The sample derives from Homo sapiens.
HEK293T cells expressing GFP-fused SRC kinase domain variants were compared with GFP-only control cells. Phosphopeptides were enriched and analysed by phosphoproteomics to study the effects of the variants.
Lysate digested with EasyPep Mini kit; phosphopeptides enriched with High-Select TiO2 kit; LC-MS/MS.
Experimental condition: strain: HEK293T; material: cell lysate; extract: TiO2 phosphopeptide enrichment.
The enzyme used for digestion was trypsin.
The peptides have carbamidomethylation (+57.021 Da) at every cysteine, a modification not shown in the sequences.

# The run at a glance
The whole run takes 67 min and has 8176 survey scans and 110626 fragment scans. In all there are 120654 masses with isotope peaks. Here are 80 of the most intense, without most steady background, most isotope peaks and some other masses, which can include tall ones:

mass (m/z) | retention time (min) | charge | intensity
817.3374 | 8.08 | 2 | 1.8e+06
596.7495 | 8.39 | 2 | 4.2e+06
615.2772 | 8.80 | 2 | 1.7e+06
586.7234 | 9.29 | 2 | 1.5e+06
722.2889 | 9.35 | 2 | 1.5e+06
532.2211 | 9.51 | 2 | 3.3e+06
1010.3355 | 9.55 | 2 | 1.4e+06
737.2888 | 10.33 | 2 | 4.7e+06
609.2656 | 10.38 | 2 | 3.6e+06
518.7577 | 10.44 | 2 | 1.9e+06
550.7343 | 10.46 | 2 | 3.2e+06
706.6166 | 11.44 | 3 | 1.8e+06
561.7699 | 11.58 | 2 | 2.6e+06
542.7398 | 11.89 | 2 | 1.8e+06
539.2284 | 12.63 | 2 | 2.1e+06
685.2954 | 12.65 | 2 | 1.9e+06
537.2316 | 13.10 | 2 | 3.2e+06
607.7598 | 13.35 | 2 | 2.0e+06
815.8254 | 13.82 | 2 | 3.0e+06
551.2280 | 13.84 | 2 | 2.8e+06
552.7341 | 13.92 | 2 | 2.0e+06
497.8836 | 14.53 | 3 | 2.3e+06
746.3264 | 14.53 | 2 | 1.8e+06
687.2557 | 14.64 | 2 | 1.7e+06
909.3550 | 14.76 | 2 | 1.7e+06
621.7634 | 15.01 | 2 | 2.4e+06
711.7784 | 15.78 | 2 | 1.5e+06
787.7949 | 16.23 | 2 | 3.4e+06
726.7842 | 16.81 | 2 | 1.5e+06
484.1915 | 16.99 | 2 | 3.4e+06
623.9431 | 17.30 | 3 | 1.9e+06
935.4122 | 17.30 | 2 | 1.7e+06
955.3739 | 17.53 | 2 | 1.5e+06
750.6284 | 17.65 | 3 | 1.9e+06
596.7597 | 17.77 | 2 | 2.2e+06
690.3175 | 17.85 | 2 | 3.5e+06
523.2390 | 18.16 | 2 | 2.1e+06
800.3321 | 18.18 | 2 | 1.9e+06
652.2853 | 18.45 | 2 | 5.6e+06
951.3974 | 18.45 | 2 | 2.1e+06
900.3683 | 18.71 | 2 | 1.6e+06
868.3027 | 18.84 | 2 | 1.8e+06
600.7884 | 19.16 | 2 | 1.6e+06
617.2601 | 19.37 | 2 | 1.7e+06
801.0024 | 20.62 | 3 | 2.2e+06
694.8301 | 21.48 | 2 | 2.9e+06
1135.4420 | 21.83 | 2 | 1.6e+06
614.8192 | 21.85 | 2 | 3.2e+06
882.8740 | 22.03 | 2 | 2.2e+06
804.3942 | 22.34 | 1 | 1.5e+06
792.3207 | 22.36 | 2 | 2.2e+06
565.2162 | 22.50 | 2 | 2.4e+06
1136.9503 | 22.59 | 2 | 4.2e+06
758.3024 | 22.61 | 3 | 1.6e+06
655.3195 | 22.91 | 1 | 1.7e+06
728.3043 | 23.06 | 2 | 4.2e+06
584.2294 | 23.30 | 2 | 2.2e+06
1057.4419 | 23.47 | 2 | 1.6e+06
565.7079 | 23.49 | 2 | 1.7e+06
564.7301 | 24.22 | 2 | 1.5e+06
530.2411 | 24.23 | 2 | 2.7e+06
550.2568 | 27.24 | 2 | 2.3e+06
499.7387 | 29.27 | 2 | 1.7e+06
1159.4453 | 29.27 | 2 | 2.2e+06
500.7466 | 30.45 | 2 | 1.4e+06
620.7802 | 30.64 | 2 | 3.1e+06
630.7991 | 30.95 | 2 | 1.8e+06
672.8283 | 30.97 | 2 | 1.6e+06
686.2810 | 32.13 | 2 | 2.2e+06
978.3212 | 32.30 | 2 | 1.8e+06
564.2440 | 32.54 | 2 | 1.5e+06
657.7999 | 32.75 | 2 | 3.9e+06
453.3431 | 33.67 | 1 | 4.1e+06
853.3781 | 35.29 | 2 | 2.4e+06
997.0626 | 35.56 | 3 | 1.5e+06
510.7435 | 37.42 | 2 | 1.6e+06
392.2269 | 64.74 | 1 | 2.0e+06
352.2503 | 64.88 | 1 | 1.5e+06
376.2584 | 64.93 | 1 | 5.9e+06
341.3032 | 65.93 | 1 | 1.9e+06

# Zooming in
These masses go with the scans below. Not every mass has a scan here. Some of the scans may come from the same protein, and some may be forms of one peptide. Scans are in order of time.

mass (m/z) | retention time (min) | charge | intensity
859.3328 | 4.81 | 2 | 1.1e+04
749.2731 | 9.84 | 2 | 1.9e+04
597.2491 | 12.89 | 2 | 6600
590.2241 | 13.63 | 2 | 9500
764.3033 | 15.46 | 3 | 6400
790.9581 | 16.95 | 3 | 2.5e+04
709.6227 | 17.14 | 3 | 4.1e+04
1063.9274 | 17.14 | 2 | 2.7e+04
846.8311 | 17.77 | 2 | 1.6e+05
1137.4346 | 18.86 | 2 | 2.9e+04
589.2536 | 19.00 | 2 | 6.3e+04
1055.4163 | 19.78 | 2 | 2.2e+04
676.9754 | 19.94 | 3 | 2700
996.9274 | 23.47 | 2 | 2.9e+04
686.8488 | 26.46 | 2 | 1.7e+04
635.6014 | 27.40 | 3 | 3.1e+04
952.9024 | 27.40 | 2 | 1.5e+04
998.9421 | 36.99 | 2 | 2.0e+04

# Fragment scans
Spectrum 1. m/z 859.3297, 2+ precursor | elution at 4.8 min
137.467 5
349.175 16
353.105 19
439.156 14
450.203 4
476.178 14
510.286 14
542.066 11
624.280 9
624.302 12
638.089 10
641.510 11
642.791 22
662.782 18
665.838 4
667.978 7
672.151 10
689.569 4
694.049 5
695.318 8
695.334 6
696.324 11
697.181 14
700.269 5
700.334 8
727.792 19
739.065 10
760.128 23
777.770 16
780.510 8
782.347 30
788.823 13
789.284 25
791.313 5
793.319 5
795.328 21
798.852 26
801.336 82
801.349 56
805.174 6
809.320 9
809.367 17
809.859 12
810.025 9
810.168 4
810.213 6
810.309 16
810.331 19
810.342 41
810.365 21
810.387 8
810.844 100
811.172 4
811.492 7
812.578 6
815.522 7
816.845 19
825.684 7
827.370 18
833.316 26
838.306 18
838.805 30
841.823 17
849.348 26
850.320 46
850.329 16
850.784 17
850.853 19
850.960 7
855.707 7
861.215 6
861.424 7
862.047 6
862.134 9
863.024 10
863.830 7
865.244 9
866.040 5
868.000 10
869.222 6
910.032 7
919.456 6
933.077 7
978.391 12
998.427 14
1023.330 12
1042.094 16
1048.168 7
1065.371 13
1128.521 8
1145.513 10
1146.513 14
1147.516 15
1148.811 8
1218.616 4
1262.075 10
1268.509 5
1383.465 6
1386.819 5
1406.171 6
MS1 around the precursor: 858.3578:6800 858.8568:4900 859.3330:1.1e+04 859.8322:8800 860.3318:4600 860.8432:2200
Marked peaks:
624.280	y6
695.318	y7
782.347	y8
1145.513	y11
700.269	y13^2+
1023.330	b10
1383.465	b14
810.342	prec-98^2+
850.329	prec-18^2+
1146.513	y11 13C
1147.516	y11 13C2
Shortlist: {"GSSSSS(+79.97)PEHSASSDSTK": "50%", "GSSSS(+79.97)SPEHSASSDSTK": "30%"}
Protein: Ubiquitin carboxyl-terminal hydrolase 36 (USP36, Q9P275)

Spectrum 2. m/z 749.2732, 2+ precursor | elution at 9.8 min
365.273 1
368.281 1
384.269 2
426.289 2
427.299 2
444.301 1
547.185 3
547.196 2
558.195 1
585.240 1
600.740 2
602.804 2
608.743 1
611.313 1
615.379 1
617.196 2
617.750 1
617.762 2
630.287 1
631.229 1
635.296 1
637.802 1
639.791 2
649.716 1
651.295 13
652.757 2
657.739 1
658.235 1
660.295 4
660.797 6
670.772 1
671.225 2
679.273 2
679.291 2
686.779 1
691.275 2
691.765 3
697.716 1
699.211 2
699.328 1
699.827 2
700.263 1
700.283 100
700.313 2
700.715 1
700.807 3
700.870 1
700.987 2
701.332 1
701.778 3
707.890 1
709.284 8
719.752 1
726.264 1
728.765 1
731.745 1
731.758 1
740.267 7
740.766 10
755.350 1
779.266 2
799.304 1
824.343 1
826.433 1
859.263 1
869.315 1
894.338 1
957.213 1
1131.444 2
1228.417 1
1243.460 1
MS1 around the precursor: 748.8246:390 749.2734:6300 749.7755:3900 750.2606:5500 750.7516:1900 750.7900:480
Marked peaks: nothing assigned
Shortlist: unknown

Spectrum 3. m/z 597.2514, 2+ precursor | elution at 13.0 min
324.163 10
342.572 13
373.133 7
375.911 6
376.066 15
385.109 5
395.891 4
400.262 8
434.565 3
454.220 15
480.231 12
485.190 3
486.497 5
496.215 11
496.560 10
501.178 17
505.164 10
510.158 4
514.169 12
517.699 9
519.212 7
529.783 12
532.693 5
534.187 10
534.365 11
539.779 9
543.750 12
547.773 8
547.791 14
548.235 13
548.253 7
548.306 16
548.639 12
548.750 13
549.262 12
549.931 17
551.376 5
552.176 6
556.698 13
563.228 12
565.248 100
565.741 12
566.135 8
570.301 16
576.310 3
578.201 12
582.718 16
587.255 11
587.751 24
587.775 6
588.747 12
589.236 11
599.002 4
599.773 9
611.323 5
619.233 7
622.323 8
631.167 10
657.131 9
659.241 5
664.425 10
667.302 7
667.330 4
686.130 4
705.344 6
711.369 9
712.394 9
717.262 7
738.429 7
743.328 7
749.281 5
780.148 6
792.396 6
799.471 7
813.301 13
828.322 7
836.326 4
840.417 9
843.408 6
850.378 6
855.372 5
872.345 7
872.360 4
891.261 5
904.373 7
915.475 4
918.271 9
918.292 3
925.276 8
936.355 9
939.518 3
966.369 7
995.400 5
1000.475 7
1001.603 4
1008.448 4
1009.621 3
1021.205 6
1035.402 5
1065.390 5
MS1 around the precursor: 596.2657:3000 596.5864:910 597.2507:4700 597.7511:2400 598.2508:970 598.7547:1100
Marked peaks:
936.355	y6
1065.390	y7
501.178	b3
872.345	b6
872.360	y6-64
548.253	prec-98^2+
565.248	prec-64^2+
588.747	prec-17^2+
Shortlist: {"KEY(+79.97)EEIM(+15.99)R": "90%"}
Protein: Nucleolar transcription factor 1 (UBTF, P17480)

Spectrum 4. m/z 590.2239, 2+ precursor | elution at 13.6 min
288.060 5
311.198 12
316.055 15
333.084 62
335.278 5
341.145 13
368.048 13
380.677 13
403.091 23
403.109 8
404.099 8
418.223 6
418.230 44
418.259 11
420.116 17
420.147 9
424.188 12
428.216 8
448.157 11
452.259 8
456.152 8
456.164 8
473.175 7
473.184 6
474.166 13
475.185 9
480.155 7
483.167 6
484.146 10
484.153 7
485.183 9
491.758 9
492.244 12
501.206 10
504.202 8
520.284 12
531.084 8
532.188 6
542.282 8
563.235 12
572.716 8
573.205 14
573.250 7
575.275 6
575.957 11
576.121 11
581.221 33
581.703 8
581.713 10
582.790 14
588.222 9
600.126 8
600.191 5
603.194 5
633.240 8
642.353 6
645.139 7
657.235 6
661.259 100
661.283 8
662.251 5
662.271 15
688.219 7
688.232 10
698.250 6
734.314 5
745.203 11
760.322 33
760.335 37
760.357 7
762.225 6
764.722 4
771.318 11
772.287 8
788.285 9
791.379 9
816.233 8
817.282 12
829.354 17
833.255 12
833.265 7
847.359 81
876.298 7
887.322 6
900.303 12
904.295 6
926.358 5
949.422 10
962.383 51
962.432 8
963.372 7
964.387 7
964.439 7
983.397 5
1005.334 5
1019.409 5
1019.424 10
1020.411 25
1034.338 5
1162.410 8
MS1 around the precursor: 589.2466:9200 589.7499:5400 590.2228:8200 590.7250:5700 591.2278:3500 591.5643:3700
Marked peaks:
418.230	y4
661.259	y5
760.322	y6
847.359	y7
424.188	y7^2+
962.383	y8
1019.409	y9
333.084	b3
420.116	b4
762.225	b6
833.255	b7
904.295	b8
829.354	y7-18
473.184	y8-17^2+
501.206	y9-18^2+
876.298	a8
581.221	prec-18^2+
581.713	prec-17^2+
485.183	internal VY(+79.97)AA
Shortlist: {"CGDSVY(+79.97)AAEK": "99%"}
Protein: Cysteine and glycine-rich protein 2 (CSRP2, Q16527)

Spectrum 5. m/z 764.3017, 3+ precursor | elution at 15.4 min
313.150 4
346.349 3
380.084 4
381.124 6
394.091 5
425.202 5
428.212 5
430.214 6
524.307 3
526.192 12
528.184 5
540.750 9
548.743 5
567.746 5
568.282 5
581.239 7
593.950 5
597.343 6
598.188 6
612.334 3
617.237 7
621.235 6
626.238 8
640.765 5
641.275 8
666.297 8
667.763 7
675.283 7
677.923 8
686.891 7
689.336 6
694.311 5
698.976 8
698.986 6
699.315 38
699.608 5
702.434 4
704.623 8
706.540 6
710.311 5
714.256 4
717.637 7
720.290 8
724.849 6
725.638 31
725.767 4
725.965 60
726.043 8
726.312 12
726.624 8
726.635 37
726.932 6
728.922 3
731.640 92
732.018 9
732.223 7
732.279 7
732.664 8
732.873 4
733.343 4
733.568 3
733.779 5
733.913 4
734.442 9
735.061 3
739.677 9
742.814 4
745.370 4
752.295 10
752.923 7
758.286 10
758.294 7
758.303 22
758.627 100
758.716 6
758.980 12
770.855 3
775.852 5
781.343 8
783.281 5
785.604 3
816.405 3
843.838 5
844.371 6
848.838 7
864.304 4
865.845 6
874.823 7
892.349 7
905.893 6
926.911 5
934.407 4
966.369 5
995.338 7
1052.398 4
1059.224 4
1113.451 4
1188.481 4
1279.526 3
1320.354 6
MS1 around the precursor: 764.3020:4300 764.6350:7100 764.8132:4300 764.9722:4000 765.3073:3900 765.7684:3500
Marked peaks:
526.192	y4
710.311	y6
1279.526	y11
733.779	b13^2+
428.212	y4-98
612.334	y6-98
540.750	y10-98^2+
699.315	y13-98^2+
966.369	y17-18^2+
995.338	b9-17
617.237	b11-17^2+
641.275	b12-98^2+
731.640	prec-98^3+
758.294	prec-18^3+
758.627	prec-17^3+
380.084	internal PS(+79.97)D
Shortlist: {"QRGS(+79.97)ETGSETHESDLAPS(+79.97)DK": "50%", "QRGSETGS(+79.97)ETHESDLAPS(+79.97)DK": "15%", "QRGSET(+79.97)GSETHESDLAPS(+79.97)DK": "15%", "QRGSETGSET(+79.97)HESDLAPS(+79.97)DK": "5%"}
Protein: Protein PRRC2A (PRRC2A, P48634)

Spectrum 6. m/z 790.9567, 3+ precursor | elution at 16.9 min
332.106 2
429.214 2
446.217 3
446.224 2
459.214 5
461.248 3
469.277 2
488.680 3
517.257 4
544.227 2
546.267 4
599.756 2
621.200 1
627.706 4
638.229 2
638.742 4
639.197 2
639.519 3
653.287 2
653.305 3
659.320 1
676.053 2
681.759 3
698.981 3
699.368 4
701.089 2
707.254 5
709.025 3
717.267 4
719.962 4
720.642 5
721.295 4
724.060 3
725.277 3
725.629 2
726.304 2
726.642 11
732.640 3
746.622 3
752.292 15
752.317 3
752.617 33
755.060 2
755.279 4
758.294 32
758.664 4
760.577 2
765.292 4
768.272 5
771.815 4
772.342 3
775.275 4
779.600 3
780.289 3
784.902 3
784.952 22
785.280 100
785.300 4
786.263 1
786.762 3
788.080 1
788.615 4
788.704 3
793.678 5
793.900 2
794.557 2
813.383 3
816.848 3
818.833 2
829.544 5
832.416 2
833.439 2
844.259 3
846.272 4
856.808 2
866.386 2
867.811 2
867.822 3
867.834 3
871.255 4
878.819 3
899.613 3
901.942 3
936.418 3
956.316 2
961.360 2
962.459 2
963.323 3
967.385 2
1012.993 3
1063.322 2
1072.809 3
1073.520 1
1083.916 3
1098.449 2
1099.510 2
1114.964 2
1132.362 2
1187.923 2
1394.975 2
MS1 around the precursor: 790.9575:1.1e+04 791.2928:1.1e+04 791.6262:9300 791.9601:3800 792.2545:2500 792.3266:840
Marked peaks: nothing assigned
Shortlist: not identified

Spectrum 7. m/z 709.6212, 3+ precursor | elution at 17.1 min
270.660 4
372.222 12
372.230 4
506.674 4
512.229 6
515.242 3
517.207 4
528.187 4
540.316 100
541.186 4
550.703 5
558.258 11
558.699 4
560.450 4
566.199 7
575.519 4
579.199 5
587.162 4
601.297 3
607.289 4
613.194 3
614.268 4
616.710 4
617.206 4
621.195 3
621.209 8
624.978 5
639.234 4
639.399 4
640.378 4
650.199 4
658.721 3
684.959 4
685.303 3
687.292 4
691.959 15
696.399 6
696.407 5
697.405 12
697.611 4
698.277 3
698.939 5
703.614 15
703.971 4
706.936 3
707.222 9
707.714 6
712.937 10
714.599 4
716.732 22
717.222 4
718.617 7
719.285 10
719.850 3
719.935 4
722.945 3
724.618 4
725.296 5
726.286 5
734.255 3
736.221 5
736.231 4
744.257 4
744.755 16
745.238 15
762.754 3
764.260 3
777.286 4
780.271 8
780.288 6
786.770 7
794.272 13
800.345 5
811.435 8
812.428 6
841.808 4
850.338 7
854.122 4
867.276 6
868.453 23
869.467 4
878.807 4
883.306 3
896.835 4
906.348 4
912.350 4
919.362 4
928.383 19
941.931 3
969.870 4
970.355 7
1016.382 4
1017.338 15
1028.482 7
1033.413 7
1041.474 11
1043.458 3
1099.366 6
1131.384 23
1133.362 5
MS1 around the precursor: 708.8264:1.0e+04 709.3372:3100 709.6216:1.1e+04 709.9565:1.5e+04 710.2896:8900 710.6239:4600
Marked peaks:
372.222	y3
540.316	y5
270.660	y5^2+
696.407	y7
811.435	y8
868.453	y9
1028.482	y10
558.258	y11^2+
883.306	b7
506.674	b8^2+
1099.366	b9
658.721	b11^2+
744.755	b13^2+
794.272	b14^2+
614.268	y12-17^2+
919.362	y16-17^2+
541.186	b9-18^2+
621.195	b10-18^2+
650.199	b11-17^2+
707.222	b12-18^2+
707.714	b12-17^2+
736.231	b13-17^2+
703.614	prec-18^3+
Shortlist: {"QGSEHTY(+79.97)ESCGDGVPAPQK": "95%"}
Protein: Ubiquitin carboxyl-terminal hydrolase 36 (USP36, Q9P275)

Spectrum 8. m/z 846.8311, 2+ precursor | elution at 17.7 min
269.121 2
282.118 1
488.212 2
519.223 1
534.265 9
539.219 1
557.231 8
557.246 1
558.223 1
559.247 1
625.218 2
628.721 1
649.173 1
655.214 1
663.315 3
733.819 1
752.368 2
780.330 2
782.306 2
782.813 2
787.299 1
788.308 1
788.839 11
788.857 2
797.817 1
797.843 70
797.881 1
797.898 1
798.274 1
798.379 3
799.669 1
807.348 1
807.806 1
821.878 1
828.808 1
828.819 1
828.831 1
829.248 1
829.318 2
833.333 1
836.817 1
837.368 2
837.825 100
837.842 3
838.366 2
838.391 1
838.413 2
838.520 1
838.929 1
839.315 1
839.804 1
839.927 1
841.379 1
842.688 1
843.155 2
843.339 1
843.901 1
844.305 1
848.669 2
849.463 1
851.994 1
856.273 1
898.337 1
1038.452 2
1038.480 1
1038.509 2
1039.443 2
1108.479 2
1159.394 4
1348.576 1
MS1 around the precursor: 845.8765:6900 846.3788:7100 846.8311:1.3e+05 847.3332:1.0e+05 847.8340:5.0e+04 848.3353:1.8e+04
Marked peaks:
534.265	y4
663.315	y5
837.368	y7
1038.452	y10
782.306	y14^2+
488.212	b4
655.214	b5
856.273	b8
1159.394	b11
628.721	b12^2+
269.121	b2-17
557.231	b5-98
797.843	prec-98^2+
837.825	prec-18^2+
782.813	y14^2+ 13C
838.366	y7 13C
Shortlist: {"ERSDS(+79.97)GGSSSEPFDR": "95%"}
Protein: Protein PRRC2A (PRRC2A, P48634)

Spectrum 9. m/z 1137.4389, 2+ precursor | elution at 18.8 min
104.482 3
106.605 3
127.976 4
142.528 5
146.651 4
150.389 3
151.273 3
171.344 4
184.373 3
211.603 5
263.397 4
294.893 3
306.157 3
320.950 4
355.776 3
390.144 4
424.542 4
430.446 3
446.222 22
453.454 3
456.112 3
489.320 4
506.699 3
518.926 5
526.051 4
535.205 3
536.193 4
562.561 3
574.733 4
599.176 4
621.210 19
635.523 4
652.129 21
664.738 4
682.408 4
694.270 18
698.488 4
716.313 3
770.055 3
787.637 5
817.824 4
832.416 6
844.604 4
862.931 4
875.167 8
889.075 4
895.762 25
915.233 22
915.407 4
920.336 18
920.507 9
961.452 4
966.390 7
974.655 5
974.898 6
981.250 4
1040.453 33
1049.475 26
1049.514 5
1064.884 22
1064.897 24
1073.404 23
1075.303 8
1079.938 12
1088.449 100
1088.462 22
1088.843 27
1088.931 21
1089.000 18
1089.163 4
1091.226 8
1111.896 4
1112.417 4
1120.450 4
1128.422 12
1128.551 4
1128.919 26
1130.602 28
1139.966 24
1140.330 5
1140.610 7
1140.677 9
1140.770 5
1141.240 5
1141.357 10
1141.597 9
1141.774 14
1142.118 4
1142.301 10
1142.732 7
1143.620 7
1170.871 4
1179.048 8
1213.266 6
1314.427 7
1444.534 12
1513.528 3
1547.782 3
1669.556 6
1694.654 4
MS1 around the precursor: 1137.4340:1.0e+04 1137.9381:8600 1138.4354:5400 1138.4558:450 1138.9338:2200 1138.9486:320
Marked peaks:
446.222	y4
832.416	y8
961.452	y9
621.210	b5
1075.303	b9
1073.404	y19-17^2+
1088.449	prec-98^2+
1128.422	prec-18^2+
1128.919	prec-17^2+
Shortlist: {"(-17.03)-QRGS(+79.97)ETGS(+79.97)ETHESDLAPSDK": "30%", "(-17.03)-QRGS(+79.97)ET(+79.97)GSETHESDLAPSDK": "25%", "(-17.03)-QRGS(+79.97)ETGSET(+79.97)HESDLAPSDK": "20%", "(-17.03)-QRGSET(+79.97)GS(+79.97)ETHESDLAPSDK": "5%"}
Protein: Protein PRRC2A (PRRC2A, P48634), if the peptide is right

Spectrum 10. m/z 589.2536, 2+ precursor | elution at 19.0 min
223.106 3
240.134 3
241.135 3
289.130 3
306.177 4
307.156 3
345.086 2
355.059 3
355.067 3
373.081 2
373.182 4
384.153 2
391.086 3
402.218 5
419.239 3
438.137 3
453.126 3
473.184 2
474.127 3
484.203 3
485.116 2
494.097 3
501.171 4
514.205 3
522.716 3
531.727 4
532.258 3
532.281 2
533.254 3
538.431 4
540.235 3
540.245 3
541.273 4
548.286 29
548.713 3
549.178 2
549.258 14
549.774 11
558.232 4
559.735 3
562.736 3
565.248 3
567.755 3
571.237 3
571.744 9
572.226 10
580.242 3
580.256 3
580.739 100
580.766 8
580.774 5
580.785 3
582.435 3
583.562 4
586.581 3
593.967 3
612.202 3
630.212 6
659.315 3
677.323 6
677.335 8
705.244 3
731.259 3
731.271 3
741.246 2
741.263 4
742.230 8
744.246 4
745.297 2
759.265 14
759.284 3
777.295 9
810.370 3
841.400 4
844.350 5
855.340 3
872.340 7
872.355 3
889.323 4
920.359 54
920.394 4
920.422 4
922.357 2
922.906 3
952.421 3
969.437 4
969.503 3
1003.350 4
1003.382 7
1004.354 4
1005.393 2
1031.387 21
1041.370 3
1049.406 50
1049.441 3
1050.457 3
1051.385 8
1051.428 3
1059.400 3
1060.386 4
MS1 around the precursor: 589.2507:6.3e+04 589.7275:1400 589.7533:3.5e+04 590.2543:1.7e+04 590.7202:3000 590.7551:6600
Against scan 3, this peptide measures about 16.00 Da lighter. The peaks in common include that scan's b3 and b6. Moved by the same mass: that scan's y6 to 920.359, y7 to 1049.406.
Marked peaks:
419.239	y3
548.286	y4
677.323	y5
920.359	y6
1049.406	y7
501.171	b3
630.212	b4
759.265	b5
872.340	b6
1003.382	b7
289.130	y2-17
402.218	y3-17
659.315	y5-18
1031.387	y7-18
240.134	b2-18
612.202	b4-18
741.246	b5-18
742.230	b5-17
473.184	a3
731.259	a5
844.350	a6
580.242	prec-18^2+
580.739	prec-17^2+
345.086	internal EY(+79.97)-28
355.067	internal EY(+79.97)-18
373.081	internal EY(+79.97)
Shortlist: {"KEY(+79.97)EEIMR": "99%"}
Protein: Nucleolar transcription factor 1 (UBTF, P17480)

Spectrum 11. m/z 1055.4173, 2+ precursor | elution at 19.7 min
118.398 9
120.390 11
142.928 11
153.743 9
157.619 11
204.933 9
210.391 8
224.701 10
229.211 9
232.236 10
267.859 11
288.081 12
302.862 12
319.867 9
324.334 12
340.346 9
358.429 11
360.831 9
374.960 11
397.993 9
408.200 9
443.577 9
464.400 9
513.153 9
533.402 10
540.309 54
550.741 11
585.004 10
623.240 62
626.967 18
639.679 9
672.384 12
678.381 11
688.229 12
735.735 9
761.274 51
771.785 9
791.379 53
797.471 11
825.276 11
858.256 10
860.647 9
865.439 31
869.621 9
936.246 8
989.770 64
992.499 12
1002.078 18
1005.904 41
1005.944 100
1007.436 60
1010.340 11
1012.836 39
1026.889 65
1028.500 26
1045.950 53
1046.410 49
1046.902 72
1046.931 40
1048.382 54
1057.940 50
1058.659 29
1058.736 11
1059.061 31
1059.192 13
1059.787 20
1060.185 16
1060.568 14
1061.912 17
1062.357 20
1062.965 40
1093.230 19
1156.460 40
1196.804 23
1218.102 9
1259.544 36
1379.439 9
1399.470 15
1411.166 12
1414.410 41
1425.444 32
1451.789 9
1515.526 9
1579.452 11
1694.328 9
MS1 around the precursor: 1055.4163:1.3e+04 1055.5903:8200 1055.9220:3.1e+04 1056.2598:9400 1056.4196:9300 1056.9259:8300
Marked peaks:
540.309	y5
1028.500	y10
623.240	b6
1414.410	b12
825.276	b15-18^2+
1046.410	prec-18^2+
1046.902	prec-17^2+
Shortlist: {"(-17.03)-QGSEHTY(+79.97)ESCGDGVPAPQK": "60%"}
Protein: Ubiquitin carboxyl-terminal hydrolase 36 (USP36, Q9P275), if the peptide is right

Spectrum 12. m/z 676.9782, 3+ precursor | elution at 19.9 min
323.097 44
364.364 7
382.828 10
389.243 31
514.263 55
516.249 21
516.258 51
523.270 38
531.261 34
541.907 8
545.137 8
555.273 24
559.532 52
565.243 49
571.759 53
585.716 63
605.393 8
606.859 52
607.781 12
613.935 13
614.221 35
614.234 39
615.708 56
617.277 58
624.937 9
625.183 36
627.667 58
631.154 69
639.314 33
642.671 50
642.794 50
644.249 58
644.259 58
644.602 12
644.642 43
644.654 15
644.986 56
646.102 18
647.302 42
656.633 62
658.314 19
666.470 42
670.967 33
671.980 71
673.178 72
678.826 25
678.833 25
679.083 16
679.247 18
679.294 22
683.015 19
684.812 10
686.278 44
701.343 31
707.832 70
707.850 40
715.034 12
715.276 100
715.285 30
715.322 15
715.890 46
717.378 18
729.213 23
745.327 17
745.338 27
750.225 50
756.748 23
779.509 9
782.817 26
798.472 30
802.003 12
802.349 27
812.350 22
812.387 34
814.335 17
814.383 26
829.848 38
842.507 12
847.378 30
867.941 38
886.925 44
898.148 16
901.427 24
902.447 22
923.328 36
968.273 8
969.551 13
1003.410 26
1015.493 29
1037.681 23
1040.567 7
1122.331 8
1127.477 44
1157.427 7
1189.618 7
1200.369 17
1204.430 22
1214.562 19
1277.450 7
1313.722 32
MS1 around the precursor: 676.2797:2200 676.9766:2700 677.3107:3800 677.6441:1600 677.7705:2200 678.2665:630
Marked peaks:
614.234	y5
715.276	y6
814.335	y7
1127.477	y11
745.338	b7
802.349	b8
901.427	b9
1214.562	b13
607.781	b13^2+
707.850	b15^2+
516.249	y5-98
670.967	prec-17^3+
Shortlist: {"KEDGSEVGVGGAQVTGS(+79.97)NTR isolated at M+1": "20%", "KEDGSEVGVGGAQVTGSNT(+79.97)R isolated at M+1": "10%"}
Protein: Cullin-3 (CUL3, Q13618), if the peptide is right

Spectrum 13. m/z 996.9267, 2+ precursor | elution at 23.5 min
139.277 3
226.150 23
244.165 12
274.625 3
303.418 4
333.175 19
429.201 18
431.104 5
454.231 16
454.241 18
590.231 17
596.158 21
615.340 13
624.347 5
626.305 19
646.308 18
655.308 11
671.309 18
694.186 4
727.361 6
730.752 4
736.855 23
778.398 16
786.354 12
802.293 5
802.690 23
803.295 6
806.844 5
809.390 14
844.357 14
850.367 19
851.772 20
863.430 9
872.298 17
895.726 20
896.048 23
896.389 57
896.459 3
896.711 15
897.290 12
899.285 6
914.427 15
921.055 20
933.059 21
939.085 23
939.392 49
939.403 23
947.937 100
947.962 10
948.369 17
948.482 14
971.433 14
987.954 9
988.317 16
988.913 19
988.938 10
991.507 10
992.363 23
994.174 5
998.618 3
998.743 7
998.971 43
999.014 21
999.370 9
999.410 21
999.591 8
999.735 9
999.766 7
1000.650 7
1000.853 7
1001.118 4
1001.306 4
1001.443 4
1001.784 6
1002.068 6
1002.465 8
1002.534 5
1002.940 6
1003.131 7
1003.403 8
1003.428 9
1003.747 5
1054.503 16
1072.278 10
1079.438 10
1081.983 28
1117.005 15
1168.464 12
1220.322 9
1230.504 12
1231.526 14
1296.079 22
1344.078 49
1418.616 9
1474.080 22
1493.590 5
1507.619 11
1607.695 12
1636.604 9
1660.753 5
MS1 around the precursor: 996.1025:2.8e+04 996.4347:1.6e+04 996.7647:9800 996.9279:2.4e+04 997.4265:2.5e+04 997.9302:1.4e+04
Marked peaks:
244.165	y2
615.340	y5
778.398	y6
999.370	b9
1636.604	b14
947.937	prec-98^2+
Shortlist: {"T(+79.97)ASETRSEGSEYEEIPK": "65%", "TASETRS(+79.97)EGSEYEEIPK": "20%"}
Protein: Protein PRRC2A (PRRC2A, P48634)

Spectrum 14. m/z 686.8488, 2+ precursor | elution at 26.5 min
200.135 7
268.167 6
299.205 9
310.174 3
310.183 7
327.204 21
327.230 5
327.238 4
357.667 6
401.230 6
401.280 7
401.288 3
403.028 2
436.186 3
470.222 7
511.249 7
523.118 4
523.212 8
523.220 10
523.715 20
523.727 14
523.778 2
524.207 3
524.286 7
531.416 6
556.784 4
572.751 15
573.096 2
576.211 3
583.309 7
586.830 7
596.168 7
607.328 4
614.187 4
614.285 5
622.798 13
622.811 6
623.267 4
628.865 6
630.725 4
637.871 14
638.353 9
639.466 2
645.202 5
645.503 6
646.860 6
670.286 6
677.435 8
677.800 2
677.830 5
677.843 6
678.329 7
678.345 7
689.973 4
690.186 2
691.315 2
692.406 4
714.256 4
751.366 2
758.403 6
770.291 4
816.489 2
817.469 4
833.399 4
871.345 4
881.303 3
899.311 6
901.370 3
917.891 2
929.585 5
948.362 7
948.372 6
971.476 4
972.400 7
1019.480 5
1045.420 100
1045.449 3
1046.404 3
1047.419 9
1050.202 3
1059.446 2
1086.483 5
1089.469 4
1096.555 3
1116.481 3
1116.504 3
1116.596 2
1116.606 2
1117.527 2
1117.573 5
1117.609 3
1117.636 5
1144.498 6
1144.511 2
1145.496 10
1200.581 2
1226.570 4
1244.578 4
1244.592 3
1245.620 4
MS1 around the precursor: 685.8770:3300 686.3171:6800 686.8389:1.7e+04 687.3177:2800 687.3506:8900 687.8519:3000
Marked peaks:
401.288	y3
1116.504	y8
1244.592	y9
622.798	y9^2+
972.400	b7
1226.570	y9-18
614.285	y9-17^2+
677.843	prec-18^2+
678.329	prec-17^2+
678.345	prec-18^2+ 13C
Shortlist: {"KKDY(+79.97)EVELLR": "90%"}
Protein: Nucleolar transcription factor 1 (UBTF, P17480)

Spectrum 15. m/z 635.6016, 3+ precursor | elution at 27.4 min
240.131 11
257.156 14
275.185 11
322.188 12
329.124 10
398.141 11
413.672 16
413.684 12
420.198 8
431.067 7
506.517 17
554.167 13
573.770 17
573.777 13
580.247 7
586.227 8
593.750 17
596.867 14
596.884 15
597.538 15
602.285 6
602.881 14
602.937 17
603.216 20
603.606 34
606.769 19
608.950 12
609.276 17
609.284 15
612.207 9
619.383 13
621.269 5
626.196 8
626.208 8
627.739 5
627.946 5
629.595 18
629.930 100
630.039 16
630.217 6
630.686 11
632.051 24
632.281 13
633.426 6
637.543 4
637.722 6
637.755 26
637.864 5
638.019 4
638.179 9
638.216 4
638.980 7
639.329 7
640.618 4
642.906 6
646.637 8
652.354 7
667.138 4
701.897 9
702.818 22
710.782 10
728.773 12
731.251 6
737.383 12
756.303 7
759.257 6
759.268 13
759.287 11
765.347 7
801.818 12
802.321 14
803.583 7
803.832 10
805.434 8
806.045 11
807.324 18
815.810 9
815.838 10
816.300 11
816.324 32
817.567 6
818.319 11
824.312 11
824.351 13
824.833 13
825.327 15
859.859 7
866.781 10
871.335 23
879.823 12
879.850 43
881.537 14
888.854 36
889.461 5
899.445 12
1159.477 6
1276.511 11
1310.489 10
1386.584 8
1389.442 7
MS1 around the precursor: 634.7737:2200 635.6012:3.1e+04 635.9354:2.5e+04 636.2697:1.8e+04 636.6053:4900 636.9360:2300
Marked peaks:
573.770	y8^2+
702.818	y10^2+
888.854	y12^2+
630.217	b4
759.257	b5
1159.477	b8
580.247	b8^2+
637.755	b9^2+
759.268	b10^2+
815.810	b11^2+
879.850	b12^2+
240.131	b2-18
612.207	b4-18
871.335	b12-17^2+
602.937	prec-98^3+
629.595	prec-18^3+
629.930	prec-17^3+
Shortlist: {"KEY(+79.97)EEIMRDY(+79.97)IQK": "99%"}
Protein: Nucleolar transcription factor 1 (UBTF, P17480)

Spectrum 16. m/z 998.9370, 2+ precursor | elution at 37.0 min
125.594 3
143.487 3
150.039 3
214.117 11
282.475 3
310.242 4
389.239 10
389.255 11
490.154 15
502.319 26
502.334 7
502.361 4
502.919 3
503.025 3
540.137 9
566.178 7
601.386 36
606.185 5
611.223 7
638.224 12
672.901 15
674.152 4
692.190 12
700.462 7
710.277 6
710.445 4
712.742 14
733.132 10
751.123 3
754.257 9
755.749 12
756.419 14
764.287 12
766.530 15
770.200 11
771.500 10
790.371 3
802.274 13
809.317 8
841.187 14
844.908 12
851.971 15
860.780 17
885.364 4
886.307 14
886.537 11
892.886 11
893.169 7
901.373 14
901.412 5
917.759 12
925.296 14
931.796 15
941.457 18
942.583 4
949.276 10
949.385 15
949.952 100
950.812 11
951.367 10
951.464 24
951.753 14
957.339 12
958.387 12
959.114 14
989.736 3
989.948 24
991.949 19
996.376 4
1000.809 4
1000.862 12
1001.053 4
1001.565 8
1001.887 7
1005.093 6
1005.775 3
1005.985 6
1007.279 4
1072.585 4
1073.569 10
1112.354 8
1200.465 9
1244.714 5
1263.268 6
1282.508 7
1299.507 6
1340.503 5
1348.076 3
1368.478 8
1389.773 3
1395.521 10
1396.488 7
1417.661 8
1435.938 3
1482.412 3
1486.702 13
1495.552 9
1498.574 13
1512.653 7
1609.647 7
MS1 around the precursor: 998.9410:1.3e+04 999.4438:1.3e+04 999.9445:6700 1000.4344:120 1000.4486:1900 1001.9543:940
Marked peaks:
389.239	y3
502.319	y4
601.386	y5
700.462	y6
771.500	y7
886.537	y8
1072.585	y10
214.117	b2
638.224	b6
925.296	b9
1396.488	b14
1495.552	b15
949.952	prec-98^2+
989.948	prec-18^2+
Shortlist: {"VNEAS(+79.97)GDGDGEDAVVILEK": "99%"}
Protein: m7GpppX diphosphatase (DCPS, Q96C86)

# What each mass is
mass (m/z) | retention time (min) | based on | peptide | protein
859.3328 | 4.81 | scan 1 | GSSSSS(+79.97)PEHSASSDSTK (site uncertain) | USP36
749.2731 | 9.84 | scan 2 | unknown | -
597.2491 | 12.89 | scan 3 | KEY(+79.97)EEIM(+15.99)R | UBTF
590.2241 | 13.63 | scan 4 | CGDSVY(+79.97)AAEK | CSRP2
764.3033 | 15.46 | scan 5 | QRGS(+79.97)ETGSETHESDLAPS(+79.97)DK (site uncertain) | PRRC2A
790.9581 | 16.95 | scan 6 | unknown | -
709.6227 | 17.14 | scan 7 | QGSEHTY(+79.97)ESCGDGVPAPQK | USP36
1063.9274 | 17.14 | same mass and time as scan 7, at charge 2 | QGSEHTY(+79.97)ESCGDGVPAPQK | USP36
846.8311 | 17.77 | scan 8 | ERSDS(+79.97)GGSSSEPFDR | PRRC2A
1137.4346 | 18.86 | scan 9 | (-17.03)-QRGS(+79.97)ETGS(+79.97)ETHESDLAPSDK (only a guess) | PRRC2A, if the peptide is right
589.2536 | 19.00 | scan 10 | KEY(+79.97)EEIMR | UBTF
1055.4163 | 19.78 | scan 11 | (-17.03)-QGSEHTY(+79.97)ESCGDGVPAPQK (uncertain) | USP36, if the peptide is right
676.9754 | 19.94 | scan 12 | KEDGSEVGVGGAQVTGS(+79.97)NTR isolated at M+1 (only a guess) | CUL3, if the peptide is right
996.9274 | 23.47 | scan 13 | T(+79.97)ASETRSEGSEYEEIPK (site uncertain) | PRRC2A
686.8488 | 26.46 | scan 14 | KKDY(+79.97)EVELLR | UBTF
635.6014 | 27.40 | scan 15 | KEY(+79.97)EEIMRDY(+79.97)IQK | UBTF
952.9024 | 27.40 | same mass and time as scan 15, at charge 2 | KEY(+79.97)EEIMRDY(+79.97)IQK | UBTF
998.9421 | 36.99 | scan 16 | VNEAS(+79.97)GDGDGEDAVVILEK | DCPS

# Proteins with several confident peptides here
- Scans 1 and 7: 2 peptides of Ubiquitin carboxyl-terminal hydrolase 36 (USP36, Q9P275). These scans cover residues 84-102 and 609-625 of its 1123 residues. Scan 11 may belong here too.
- Scans 3, 10, 14 and 15: 3 peptides of Nucleolar transcription factor 1 (UBTF, P17480). These scans cover residues 254-266 and 351-360 of its 764 residues.
- Scans 5, 8 and 13: 3 peptides of Protein PRRC2A (PRRC2A, P48634). These scans cover residues 757-771, 1083-1099 and 1103-1122 of its 2157 residues. Scan 9 may belong here too.